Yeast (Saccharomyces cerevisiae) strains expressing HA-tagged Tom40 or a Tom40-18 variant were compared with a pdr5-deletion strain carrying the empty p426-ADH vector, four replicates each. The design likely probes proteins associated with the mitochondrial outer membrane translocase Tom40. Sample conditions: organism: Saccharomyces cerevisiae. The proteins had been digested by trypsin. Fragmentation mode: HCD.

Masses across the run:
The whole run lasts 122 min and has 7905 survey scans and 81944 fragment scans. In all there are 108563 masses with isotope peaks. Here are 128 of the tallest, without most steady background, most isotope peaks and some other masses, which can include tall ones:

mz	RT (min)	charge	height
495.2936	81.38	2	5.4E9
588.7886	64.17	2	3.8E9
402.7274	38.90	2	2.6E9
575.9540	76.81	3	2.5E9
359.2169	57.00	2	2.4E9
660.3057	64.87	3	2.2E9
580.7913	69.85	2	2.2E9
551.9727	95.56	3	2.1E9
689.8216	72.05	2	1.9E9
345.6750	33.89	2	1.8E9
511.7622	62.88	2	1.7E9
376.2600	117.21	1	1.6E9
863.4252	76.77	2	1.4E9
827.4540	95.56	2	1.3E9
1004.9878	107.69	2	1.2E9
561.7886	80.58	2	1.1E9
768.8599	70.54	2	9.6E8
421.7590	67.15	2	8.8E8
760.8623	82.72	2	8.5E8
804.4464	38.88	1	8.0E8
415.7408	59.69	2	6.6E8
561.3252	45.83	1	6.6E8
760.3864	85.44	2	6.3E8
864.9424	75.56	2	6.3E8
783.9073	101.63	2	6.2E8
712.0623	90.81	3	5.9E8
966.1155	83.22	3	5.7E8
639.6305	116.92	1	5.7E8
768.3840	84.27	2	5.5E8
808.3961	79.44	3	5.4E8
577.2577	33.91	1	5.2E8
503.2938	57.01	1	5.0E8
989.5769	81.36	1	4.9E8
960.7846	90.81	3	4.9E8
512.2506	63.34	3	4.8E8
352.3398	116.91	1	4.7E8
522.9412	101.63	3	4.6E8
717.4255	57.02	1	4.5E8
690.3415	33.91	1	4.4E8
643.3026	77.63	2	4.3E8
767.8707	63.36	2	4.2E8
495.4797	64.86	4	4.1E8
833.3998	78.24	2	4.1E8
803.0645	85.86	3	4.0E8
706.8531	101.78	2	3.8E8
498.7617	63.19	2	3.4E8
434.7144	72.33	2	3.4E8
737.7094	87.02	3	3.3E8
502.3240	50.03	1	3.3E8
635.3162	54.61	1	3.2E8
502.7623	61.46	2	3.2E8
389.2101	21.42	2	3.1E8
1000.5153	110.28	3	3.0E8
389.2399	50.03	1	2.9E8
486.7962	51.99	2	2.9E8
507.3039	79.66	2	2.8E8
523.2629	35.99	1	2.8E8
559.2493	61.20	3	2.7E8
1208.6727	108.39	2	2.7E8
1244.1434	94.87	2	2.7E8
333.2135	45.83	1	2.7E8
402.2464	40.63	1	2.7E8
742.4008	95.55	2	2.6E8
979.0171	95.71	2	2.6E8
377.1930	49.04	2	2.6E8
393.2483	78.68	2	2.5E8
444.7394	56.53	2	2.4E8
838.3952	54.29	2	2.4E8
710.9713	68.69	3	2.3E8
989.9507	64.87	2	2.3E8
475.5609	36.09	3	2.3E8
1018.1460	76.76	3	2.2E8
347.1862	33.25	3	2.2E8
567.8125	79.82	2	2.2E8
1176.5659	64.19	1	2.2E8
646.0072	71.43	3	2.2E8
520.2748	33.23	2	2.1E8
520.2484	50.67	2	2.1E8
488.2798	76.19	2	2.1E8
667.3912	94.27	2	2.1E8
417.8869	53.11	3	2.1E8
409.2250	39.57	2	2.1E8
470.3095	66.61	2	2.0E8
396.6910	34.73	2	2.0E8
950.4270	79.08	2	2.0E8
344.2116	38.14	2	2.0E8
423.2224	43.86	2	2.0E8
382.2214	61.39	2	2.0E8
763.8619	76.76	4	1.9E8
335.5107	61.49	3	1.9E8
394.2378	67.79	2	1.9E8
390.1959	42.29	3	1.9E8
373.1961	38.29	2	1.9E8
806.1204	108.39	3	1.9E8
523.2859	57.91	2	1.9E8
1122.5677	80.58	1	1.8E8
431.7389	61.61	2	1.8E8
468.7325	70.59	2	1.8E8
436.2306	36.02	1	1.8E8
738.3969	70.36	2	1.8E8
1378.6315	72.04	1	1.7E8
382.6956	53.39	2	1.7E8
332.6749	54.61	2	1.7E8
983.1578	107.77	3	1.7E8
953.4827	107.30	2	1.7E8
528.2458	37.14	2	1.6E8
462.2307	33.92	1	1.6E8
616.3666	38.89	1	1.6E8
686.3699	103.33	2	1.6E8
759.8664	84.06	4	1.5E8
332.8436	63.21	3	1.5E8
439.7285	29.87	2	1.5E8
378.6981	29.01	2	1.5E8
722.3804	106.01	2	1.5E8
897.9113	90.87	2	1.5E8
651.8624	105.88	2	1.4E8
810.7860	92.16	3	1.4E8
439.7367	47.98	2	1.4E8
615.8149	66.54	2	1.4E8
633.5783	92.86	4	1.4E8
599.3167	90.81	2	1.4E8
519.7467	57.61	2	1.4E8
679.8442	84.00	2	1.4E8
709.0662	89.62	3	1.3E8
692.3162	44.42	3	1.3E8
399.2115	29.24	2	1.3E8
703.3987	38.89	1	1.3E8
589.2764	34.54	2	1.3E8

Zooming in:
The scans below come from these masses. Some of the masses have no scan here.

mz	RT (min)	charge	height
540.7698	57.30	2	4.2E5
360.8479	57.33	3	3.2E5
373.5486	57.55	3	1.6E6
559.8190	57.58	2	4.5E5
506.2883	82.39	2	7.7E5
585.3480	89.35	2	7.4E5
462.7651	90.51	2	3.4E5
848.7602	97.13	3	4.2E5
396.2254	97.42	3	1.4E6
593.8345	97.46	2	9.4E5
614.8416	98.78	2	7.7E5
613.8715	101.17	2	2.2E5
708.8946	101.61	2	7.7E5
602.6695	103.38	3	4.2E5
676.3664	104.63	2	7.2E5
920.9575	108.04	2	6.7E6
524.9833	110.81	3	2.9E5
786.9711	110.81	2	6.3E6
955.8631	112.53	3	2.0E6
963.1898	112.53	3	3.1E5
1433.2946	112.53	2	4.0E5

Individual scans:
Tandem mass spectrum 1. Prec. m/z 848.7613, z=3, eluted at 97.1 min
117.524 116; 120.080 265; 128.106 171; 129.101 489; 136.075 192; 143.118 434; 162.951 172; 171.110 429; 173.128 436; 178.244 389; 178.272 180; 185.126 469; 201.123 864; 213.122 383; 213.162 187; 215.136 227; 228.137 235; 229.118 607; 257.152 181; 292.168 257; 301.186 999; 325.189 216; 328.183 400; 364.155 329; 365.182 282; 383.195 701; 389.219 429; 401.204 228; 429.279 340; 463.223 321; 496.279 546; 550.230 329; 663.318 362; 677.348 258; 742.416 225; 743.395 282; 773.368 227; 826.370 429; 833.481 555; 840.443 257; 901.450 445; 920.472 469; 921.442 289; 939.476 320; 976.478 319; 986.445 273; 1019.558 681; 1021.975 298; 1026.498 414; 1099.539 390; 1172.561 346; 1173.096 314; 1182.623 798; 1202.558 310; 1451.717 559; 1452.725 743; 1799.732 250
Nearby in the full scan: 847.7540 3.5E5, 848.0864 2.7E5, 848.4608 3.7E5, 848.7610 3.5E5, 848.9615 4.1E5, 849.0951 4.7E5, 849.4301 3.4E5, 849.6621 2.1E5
Fragment ions: imm F = 120.080, y1-18 = 129.101, imm Y = 136.075, a2 = 173.128, b2 = 201.123, internal PIN = 325.189, internal PYK = 389.219, b4 = 463.223, y4 = 550.230, y5 = 663.318, y6 = 826.370, y15^2+ = 920.472, y7-18 = 921.442, y7 = 939.476, y16-17^2+ = 976.478, y8 = 1026.498, y19^2+ = 1172.561, y12 = 1451.717, y12 isotope = 1452.725
Match: VTFDIEPYKPINTSLYLC[+71.0371]DNK
Certainty: fairly high, 90%

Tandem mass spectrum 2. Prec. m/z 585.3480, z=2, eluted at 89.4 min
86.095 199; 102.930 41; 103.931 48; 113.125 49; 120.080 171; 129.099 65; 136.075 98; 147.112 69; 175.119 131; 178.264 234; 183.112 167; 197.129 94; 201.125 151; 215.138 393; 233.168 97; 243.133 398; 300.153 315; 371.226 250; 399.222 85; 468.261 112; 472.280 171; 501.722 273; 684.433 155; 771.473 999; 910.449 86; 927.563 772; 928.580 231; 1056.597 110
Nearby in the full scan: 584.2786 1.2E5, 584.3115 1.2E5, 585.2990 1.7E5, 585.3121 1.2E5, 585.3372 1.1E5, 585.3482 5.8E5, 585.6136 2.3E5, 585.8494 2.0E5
Fragment ions: imm L/I = 86.095, y1 = 175.119, internal LS-18 = 183.112, internal LS = 201.125, a2 = 215.138, b2 = 243.133, b3 = 300.153, a4 = 371.226, b4 = 399.222, y4 = 472.280, y6 = 684.433, y7 = 771.473, y9 = 927.563, y10 = 1056.597
Match: LEGVSVLSPLR
Certainty: high, 99%

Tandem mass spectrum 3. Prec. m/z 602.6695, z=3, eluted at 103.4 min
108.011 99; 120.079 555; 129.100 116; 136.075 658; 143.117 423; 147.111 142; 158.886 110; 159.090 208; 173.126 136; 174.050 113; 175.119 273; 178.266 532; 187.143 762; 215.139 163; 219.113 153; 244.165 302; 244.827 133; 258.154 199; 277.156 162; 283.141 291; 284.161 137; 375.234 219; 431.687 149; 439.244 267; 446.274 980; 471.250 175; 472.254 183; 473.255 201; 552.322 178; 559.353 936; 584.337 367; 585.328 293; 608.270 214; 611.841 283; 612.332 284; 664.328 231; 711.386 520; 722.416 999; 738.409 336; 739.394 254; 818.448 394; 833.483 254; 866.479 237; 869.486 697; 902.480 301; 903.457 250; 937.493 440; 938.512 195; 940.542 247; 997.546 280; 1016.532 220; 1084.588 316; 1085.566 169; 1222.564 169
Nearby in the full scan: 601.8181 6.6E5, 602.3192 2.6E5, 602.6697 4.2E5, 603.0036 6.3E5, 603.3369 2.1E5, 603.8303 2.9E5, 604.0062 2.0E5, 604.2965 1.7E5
Fragment ions: imm F = 120.079, imm Y = 136.075, y1 = 175.119, internal AF = 219.113, internal YI = 277.156, internal PGAG = 283.141, b5-17^2+ = 284.161, y3 = 375.234, y4 = 446.274, b4 = 471.250, y5 = 559.353, b5 = 584.337, y12^2+ = 611.841, y6 = 722.416, b7 = 738.409, b9 = 866.479, y7 = 869.486, b10 = 937.493, y8 = 940.542, y9 = 997.546, b11 = 1084.588
Match: DKNIIPGAGAFYIALSR
Certainty: high, 99%

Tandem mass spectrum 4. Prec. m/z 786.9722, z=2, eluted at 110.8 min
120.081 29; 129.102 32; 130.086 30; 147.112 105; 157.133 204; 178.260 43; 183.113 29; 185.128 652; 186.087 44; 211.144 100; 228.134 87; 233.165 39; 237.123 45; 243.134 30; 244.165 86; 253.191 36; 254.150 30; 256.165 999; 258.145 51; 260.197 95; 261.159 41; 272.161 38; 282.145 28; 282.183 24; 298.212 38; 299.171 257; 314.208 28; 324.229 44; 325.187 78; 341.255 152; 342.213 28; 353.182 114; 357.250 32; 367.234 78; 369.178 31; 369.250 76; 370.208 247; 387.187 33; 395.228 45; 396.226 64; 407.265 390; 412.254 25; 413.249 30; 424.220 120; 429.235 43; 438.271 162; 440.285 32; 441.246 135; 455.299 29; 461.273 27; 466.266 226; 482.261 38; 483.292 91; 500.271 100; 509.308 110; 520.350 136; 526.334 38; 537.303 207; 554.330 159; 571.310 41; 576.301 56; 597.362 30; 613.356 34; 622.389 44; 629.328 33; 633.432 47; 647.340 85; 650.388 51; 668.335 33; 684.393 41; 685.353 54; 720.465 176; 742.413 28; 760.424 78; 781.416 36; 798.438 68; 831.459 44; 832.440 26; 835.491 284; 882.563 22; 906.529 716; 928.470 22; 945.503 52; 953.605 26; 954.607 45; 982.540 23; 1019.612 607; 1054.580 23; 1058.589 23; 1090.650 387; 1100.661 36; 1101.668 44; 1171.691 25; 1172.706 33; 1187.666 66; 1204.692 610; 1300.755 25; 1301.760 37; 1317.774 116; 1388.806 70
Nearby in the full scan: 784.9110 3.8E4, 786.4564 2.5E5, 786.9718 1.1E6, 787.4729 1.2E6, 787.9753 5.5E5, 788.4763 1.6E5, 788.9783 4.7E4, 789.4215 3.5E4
Fragment ions: imm F = 120.081, y1-18 = 129.102, y1-17 = 130.086, y1 = 147.112, a2 = 157.133, b2 = 185.128, internal NA = 186.087, internal LN = 228.134, internal IF-28 = 233.165, b3 = 256.165, y2 = 260.197, internal IF = 261.159, internal ALN = 299.171, internal SLI = 314.208, a4 = 341.255, b4 = 369.250, internal AALN = 370.208, internal LADS = 387.187, y3 = 407.265, internal LNAL = 412.254, internal DSLI = 429.235, a5 = 455.299, internal SLIF = 461.273, b5-17 = 466.266, b5 = 483.292, y4 = 520.350, a6 = 526.334, b6-17 = 537.303, b6 = 554.330, y5 = 633.432, b7-17 = 650.388, y6 = 720.465, y7 = 835.491, y8 = 906.529, y9 = 1019.612, y10 = 1090.650, y11-17 = 1187.666, y11 = 1204.692, y12-17 = 1300.755, y12-17 isotope = 1301.760, y12 = 1317.774, y13 = 1388.806
Match: LAALNALADSLIFIK
Certainty: high, 99%
Another precursor seems to contribute: TGIEAFAEALLVIPK, charge 2, m/z 786.46; its peaks: y2 = 244.165, b3 = 272.161, y3 = 357.250, y8 = 882.563, y9 = 953.605

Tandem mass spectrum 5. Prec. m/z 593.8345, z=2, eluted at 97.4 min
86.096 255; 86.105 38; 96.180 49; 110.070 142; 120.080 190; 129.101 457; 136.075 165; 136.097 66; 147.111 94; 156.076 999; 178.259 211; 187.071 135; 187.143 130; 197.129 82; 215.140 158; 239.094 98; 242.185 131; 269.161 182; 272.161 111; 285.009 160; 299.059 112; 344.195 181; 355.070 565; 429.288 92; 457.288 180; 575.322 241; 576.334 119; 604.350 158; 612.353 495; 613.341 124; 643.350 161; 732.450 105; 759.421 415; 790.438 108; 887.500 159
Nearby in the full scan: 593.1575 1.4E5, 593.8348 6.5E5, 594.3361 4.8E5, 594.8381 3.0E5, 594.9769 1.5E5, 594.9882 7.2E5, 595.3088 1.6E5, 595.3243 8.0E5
Fragment ions: imm L/I = 86.096, imm H = 110.070, imm F = 120.080, y1 = 156.076, b2 = 187.071, internal PV = 197.129, internal IK = 242.185, y2 = 269.161, a3 = 272.161, b5 = 575.322, y5 = 612.353, y6 = 759.421, y7 = 887.500
Match: DAIKFPVFIH
Certainty: high, 99%

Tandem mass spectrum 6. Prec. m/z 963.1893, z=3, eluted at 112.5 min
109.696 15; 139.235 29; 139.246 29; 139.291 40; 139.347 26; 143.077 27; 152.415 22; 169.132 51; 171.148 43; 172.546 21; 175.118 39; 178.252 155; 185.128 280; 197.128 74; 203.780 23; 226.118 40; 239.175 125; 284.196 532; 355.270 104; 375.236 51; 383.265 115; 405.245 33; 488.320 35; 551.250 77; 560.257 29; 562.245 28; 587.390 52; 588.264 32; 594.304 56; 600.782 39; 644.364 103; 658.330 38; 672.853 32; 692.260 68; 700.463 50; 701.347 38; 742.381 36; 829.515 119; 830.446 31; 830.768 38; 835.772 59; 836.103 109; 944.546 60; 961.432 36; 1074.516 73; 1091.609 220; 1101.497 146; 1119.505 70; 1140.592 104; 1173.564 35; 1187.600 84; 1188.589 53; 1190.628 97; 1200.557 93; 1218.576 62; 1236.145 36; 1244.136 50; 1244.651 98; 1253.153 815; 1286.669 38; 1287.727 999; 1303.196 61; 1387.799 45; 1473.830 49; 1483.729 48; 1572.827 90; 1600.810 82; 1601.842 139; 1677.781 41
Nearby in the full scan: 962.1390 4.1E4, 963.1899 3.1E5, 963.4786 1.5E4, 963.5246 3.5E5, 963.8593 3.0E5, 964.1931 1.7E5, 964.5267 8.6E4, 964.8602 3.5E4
Fragment ions: internal VP-28 = 169.132, y1 = 175.118, b2 = 185.128, internal VP = 197.128, internal PQ = 226.118, b3 = 284.196, a4 = 355.270, y3 = 375.236, b4 = 383.265, y4 = 488.320, y5 = 587.390, internal PVFDE = 588.264, y11^2+ = 644.364, y6 = 700.463, internal PVFDEI = 701.347, y7 = 829.515, y8 = 944.546, b11 = 1074.516, y9 = 1091.609, y22^2+ = 1140.592, b12 = 1187.600, y24-18^2+ = 1244.136, y24-17^2+ = 1244.651, y24^2+ = 1253.153, b13 = 1286.669, y11 = 1287.727, y13 = 1473.830, b16-18 = 1483.729, a17 = 1572.827, b17 = 1600.810
Match: LAVVPQGGNTDLVGASVPVFDEIVLSLR with a sodium ion in place of a proton (+21.982 Da) (unlocalised)
Certainty: fairly high, 90%

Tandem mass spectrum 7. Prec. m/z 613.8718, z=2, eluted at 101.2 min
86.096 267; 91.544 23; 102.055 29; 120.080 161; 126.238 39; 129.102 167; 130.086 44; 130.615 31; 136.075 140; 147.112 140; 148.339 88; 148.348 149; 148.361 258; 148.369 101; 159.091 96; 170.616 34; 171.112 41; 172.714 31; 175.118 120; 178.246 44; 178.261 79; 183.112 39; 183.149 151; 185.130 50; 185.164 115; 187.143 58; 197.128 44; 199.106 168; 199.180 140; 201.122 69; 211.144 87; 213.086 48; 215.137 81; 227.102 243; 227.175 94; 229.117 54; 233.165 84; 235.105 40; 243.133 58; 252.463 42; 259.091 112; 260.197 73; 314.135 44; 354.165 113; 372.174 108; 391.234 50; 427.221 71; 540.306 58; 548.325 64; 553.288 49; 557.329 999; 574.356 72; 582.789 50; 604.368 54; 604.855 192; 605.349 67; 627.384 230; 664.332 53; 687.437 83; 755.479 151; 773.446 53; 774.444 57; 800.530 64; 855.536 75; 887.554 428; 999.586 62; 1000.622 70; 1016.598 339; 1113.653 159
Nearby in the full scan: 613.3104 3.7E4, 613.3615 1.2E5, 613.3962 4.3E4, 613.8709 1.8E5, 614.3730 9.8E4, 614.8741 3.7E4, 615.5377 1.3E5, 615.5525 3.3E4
Fragment ions: imm L/I = 86.096, imm E = 102.055, y1-18 = 129.102, y1-17 = 130.086, y1 = 147.112, internal SL-18 = 183.112, a2 = 183.149, internal PE-28 = 199.106, internal LI-28 = 199.180, internal SL = 201.122, b2 = 211.144, internal PE = 227.102, internal LI = 227.175, y2 = 260.197, internal PES = 314.135, b4 = 427.221, b5 = 540.306, y10-18^2+ = 548.325, y10^2+ = 557.329, y5 = 574.356, y6 = 687.437, y7 = 800.530, y8 = 887.554, y9 = 1016.598, y10 = 1113.653
Match: IPESLINSLIK
Certainty: high, 99%

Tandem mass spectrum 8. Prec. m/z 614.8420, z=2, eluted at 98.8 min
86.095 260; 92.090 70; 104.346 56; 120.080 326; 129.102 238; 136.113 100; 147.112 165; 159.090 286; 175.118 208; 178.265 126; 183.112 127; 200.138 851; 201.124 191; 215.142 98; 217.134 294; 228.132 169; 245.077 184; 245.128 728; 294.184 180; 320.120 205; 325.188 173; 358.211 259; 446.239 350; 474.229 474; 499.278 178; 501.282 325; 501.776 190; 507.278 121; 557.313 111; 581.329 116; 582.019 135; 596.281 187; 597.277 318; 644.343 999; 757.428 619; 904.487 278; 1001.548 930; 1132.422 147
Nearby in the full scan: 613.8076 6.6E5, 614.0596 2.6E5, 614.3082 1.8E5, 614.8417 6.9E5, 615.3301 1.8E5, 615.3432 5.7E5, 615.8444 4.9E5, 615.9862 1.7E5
Fragment ions: imm L/I = 86.095, imm F = 120.080, y1-18 = 129.102, y1 = 147.112, a2 = 200.138, y2-17 = 201.124, internal PF-28 = 217.134, b2 = 228.132, internal PF = 245.128, b3 = 325.188, internal LPF = 358.211, y4 = 446.239, y9^2+ = 501.282, y6 = 644.343, y7 = 757.428, y8 = 904.487, y9 = 1001.548
Match: NLPFLPTPMAK
Certainty: high, 99%

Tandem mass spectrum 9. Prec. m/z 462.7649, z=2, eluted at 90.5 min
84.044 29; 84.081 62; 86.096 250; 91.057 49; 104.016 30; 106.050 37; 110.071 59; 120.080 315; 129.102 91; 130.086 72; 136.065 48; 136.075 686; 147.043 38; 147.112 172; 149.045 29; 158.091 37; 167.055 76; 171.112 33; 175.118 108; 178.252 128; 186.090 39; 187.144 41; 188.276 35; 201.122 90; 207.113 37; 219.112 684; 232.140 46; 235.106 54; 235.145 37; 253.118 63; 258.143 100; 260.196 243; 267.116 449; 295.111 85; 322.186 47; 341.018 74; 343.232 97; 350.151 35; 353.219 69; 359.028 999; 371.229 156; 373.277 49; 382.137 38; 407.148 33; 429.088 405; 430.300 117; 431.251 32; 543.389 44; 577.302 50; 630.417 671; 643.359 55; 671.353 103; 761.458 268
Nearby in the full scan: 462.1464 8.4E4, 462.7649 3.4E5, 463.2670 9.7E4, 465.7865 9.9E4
Fragment ions: imm K-17 = 84.081, imm L/I = 86.096, y1-18 = 129.102, y1-17 = 130.086, imm Y = 136.075, y1 = 147.112, internal LG = 171.112, internal SL = 201.122, internal SLG = 258.143, y2 = 260.196, a2 = 267.116, b2 = 295.111, internal SLGI = 371.229, y3 = 373.277, b3 = 382.137, y4 = 430.300, y5 = 543.389, y6 = 630.417, y7 = 761.458
Match: YMSLGILK
Certainty: high, 99%

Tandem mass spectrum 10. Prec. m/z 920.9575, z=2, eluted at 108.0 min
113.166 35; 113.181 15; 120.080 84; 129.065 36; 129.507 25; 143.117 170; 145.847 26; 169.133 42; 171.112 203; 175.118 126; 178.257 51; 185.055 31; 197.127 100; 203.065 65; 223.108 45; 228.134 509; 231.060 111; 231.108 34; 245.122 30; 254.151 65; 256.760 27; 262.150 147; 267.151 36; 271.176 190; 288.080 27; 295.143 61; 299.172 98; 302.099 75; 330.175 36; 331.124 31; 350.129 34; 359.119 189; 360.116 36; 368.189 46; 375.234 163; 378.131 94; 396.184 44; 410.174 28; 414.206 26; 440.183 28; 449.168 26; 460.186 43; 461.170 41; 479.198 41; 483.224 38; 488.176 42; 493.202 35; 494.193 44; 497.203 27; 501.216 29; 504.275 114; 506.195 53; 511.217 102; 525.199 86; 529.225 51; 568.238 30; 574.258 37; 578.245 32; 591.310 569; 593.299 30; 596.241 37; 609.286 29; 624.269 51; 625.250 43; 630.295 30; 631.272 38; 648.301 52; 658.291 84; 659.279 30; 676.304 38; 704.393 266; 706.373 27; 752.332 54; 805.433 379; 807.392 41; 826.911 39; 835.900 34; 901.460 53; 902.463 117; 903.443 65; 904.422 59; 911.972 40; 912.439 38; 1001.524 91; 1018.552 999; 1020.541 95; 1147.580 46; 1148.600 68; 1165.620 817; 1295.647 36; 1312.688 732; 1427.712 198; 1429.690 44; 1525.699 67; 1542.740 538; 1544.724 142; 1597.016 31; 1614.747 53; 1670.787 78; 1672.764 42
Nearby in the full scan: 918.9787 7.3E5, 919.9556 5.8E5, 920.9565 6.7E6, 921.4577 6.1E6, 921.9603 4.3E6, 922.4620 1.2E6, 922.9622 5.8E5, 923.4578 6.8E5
Fragment ions: imm F = 120.080, internal GA = 129.065, a2 = 143.117, b2 = 171.112, y1 = 175.118, internal N(deam)D-28 = 203.065, b3 = 228.134, internal N(deam)D = 231.060, y2-17 = 245.122, y2 = 262.150, internal FF-28 = 267.151, a4 = 271.176, internal FF = 295.143, b4 = 299.172, internal AN(deam)D = 302.099, internal GAN(deam)D = 359.119, y3 = 375.234, internal N(deam)DF = 378.131, b5-18 = 396.184, internal AN(deam)DF = 449.168, y4 = 504.275, b6-18 = 511.217, internal N(deam)DFF = 525.199, b6 = 529.225, y5 = 591.310, b7-18 = 658.291, y6 = 704.393, y7 = 805.433, y14^2+ = 807.392, y15^2+ = 835.900, y8-18 = 901.460, y8-17 = 902.463, b9-18 = 904.422, parent-17^2+ = 912.439, y9-17 = 1001.524, y9 = 1018.552, y10-17 = 1148.600, y10 = 1165.620, y11-17 = 1295.647, y11 = 1312.688, y12 = 1427.712, y13-17 = 1525.699, y13 = 1542.740, y15 = 1670.787
Match: GLGAN(deam)DFFVNTISELSR
Certainty: high, 99%

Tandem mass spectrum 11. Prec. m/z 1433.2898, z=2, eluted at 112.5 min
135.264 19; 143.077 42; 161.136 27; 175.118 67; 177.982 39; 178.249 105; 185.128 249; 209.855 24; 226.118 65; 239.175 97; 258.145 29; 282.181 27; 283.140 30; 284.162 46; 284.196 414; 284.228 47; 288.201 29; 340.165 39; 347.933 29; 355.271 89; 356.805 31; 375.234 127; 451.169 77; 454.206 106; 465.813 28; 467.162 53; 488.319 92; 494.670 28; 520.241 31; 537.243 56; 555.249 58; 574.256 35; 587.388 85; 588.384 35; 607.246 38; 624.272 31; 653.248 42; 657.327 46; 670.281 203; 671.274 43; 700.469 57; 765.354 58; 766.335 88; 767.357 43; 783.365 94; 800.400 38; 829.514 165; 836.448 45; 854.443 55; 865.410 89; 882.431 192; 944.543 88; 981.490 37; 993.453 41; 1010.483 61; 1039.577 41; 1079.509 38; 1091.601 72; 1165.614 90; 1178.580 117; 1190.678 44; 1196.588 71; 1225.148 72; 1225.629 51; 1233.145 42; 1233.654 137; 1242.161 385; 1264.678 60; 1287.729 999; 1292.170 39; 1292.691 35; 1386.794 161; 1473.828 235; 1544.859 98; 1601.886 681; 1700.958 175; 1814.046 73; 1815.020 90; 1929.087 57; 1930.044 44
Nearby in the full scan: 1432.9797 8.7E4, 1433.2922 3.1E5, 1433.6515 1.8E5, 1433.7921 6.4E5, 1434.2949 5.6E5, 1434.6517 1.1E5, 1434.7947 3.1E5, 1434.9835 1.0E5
Compared with scan 6, this peptide measures about 21.98 Da lighter. The peaks in common include that scan's y4, y5, y6, y7, y8, y9, y11 and y13. Shifted by that mass, divided by the ion's charge: that scan's b12 to 1165.614, b13 to 1264.678, y24^2+ to 1242.161.
Fragment ions: y1 = 175.118, b2 = 185.128, internal PQ = 226.118, internal ASV = 258.145, internal PQG = 283.140, internal SVP = 284.162, b3 = 284.196, y2 = 288.201, y3 = 375.234, internal PQGGN = 454.206, y4 = 488.319, internal PQGGNT = 555.249, y5 = 587.388, y6 = 700.469, y7 = 829.514, b9 = 836.448, y8 = 944.543, y9 = 1091.601, b12 = 1165.614, y10 = 1190.678, y24-18^2+ = 1233.145, y24-17^2+ = 1233.654, y24^2+ = 1242.161, b13 = 1264.678, y11 = 1287.729, y12 = 1386.794, y13 = 1473.828, y14 = 1544.859, y15 = 1601.886, y16 = 1700.958, y17 = 1814.046, y18 = 1929.087
Match: LAVVPQGGNTDLVGASVPVFDEIVLSLR
Certainty: high, 99%

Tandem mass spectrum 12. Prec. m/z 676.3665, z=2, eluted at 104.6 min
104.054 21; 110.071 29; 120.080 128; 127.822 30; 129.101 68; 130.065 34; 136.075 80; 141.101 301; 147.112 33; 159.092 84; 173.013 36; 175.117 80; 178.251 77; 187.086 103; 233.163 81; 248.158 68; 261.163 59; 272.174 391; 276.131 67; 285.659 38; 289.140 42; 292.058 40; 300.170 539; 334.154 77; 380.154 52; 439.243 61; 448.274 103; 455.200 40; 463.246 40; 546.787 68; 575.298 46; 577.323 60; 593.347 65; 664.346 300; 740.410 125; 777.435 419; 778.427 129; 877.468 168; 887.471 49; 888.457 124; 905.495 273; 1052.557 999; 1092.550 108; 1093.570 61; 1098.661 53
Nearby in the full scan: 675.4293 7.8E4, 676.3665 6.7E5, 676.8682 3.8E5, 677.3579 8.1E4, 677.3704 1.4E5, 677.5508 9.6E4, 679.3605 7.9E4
Fragment ions: imm F = 120.080, y1-18 = 129.101, y1 = 147.112, imm W = 159.092, y2 = 248.158, a2 = 272.174, b2 = 300.170, internal WF = 334.154, y4 = 448.274, b4 = 575.298, y5 = 577.323, y6 = 664.346, y7 = 777.435, y8-18 = 887.471, y8-17 = 888.457, y8 = 905.495, y9 = 1052.557
Match: LWFQLSESLTK
Certainty: high, 99%

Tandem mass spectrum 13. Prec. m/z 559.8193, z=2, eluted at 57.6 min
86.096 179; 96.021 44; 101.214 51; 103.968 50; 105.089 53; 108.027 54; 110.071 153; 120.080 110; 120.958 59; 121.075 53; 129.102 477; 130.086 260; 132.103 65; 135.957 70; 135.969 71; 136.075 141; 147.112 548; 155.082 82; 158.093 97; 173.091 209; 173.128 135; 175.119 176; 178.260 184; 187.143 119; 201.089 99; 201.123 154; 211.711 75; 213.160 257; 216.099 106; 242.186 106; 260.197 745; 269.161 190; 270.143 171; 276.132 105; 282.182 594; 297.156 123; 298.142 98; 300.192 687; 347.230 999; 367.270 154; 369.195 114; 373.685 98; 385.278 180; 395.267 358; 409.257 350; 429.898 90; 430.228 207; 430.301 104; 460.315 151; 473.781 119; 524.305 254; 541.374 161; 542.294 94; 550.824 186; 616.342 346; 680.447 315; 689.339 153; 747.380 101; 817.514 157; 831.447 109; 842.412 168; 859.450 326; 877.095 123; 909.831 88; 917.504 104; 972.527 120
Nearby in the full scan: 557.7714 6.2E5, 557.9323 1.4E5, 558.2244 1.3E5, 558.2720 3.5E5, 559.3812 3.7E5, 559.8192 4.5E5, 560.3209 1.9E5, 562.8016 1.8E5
Fragment ions: imm L/I = 86.096, imm H = 110.071, y1-18 = 129.102, y1-17 = 130.086, y1 = 147.112, b2-18 = 155.082, b2 = 173.091, y2-18 = 242.186, y2 = 260.197, b7^2+ = 373.685, y7^2+ = 409.257, b8^2+ = 430.228, y4 = 430.301, y8^2+ = 473.781, y9^2+ = 524.305, parent-18^2+ = 550.824, y6 = 680.447, b6 = 689.339, y7 = 817.514, a8 = 831.447, b8 = 859.450, b9 = 972.527
Match: ATEHHLGLLK
Certainty: high, 99%

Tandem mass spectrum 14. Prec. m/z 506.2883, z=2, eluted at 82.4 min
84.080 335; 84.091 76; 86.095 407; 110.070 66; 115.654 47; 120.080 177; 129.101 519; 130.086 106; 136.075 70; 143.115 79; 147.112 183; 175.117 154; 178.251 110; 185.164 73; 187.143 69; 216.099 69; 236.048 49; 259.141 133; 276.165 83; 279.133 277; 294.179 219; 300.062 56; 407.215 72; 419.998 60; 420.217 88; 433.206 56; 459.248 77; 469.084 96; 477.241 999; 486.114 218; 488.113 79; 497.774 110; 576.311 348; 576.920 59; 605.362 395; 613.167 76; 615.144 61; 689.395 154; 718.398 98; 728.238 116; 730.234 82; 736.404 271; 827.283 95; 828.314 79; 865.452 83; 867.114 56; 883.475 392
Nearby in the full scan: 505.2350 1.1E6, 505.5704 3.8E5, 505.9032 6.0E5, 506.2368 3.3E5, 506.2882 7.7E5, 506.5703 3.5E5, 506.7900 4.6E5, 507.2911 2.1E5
Fragment ions: imm K-17 = 84.080, imm L/I = 86.095, imm F = 120.080, y1-18 = 129.101, y1-17 = 130.086, y1 = 147.112, b2-17 = 259.141, b2 = 276.165, y2 = 294.179, b3 = 407.215, parent-17^2+ = 497.774, y5 = 605.362, b6 = 718.398, y6 = 736.404, b7 = 865.452, y7 = 883.475
Match: KFMPTLFK
Certainty: high, 99%

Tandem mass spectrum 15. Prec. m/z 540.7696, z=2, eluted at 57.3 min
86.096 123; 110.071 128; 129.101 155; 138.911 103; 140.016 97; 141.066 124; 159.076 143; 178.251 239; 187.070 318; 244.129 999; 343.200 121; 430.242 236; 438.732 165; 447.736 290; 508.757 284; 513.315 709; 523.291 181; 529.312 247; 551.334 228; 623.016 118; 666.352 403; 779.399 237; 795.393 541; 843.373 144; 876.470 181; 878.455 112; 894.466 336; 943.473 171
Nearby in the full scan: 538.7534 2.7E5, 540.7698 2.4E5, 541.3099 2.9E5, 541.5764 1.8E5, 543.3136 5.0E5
Fragment ions: a2 = 159.076, b2 = 187.070, y7-18^2+ = 438.732, y7^2+ = 447.736, y4 = 551.334, y5 = 666.352, y6 = 795.393, y7 = 894.466
Match: GEVEDFTKR
Certainty: high, 99%

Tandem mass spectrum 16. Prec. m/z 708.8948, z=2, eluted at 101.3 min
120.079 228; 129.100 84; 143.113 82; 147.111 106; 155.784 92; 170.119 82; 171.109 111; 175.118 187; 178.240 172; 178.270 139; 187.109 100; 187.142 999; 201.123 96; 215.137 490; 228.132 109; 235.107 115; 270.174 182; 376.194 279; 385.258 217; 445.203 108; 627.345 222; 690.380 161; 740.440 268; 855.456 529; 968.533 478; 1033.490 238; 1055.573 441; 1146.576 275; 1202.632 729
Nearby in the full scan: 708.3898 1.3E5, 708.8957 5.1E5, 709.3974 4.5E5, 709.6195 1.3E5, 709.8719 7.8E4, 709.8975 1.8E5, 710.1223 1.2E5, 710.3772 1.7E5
Fragment ions: imm F = 120.079, y1 = 175.118, a2 = 187.142, internal SL = 201.123, b2 = 215.137, internal LN = 228.132, internal FS = 235.107, y3 = 385.258, y5 = 627.345, y6 = 740.440, y7 = 855.456, y8 = 968.533, y9 = 1055.573, y10 = 1202.632
Match: TIFSLDLNQPLR
Certainty: high, 99%

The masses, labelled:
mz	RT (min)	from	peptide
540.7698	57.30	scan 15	GEVEDFTKR
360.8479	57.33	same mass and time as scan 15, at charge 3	GEVEDFTKR
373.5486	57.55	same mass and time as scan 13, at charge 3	ATEHHLGLLK
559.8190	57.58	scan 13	ATEHHLGLLK
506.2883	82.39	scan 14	KFMPTLFK
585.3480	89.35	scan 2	LEGVSVLSPLR
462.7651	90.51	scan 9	YMSLGILK
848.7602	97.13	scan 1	VTFDIEPYKPINTSLYLC[+71.0371]DNK
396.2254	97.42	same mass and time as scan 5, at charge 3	DAIKFPVFIH
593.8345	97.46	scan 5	DAIKFPVFIH
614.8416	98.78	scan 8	NLPFLPTPMAK
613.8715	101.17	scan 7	IPESLINSLIK
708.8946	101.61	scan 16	TIFSLDLNQPLR
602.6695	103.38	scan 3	DKNIIPGAGAFYIALSR
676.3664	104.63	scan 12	LWFQLSESLTK
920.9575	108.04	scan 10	GLGAN(deam)DFFVNTISELSR
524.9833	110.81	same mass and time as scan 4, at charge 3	LAALNALADSLIFIK
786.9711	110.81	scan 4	LAALNALADSLIFIK
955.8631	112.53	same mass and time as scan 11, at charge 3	LAVVPQGGNTDLVGASVPVFDEIVLSLR
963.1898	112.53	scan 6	LAVVPQGGNTDLVGASVPVFDEIVLSLR with a sodium ion in place of a proton (+21.982 Da); the site is not settled
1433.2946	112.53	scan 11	LAVVPQGGNTDLVGASVPVFDEIVLSLR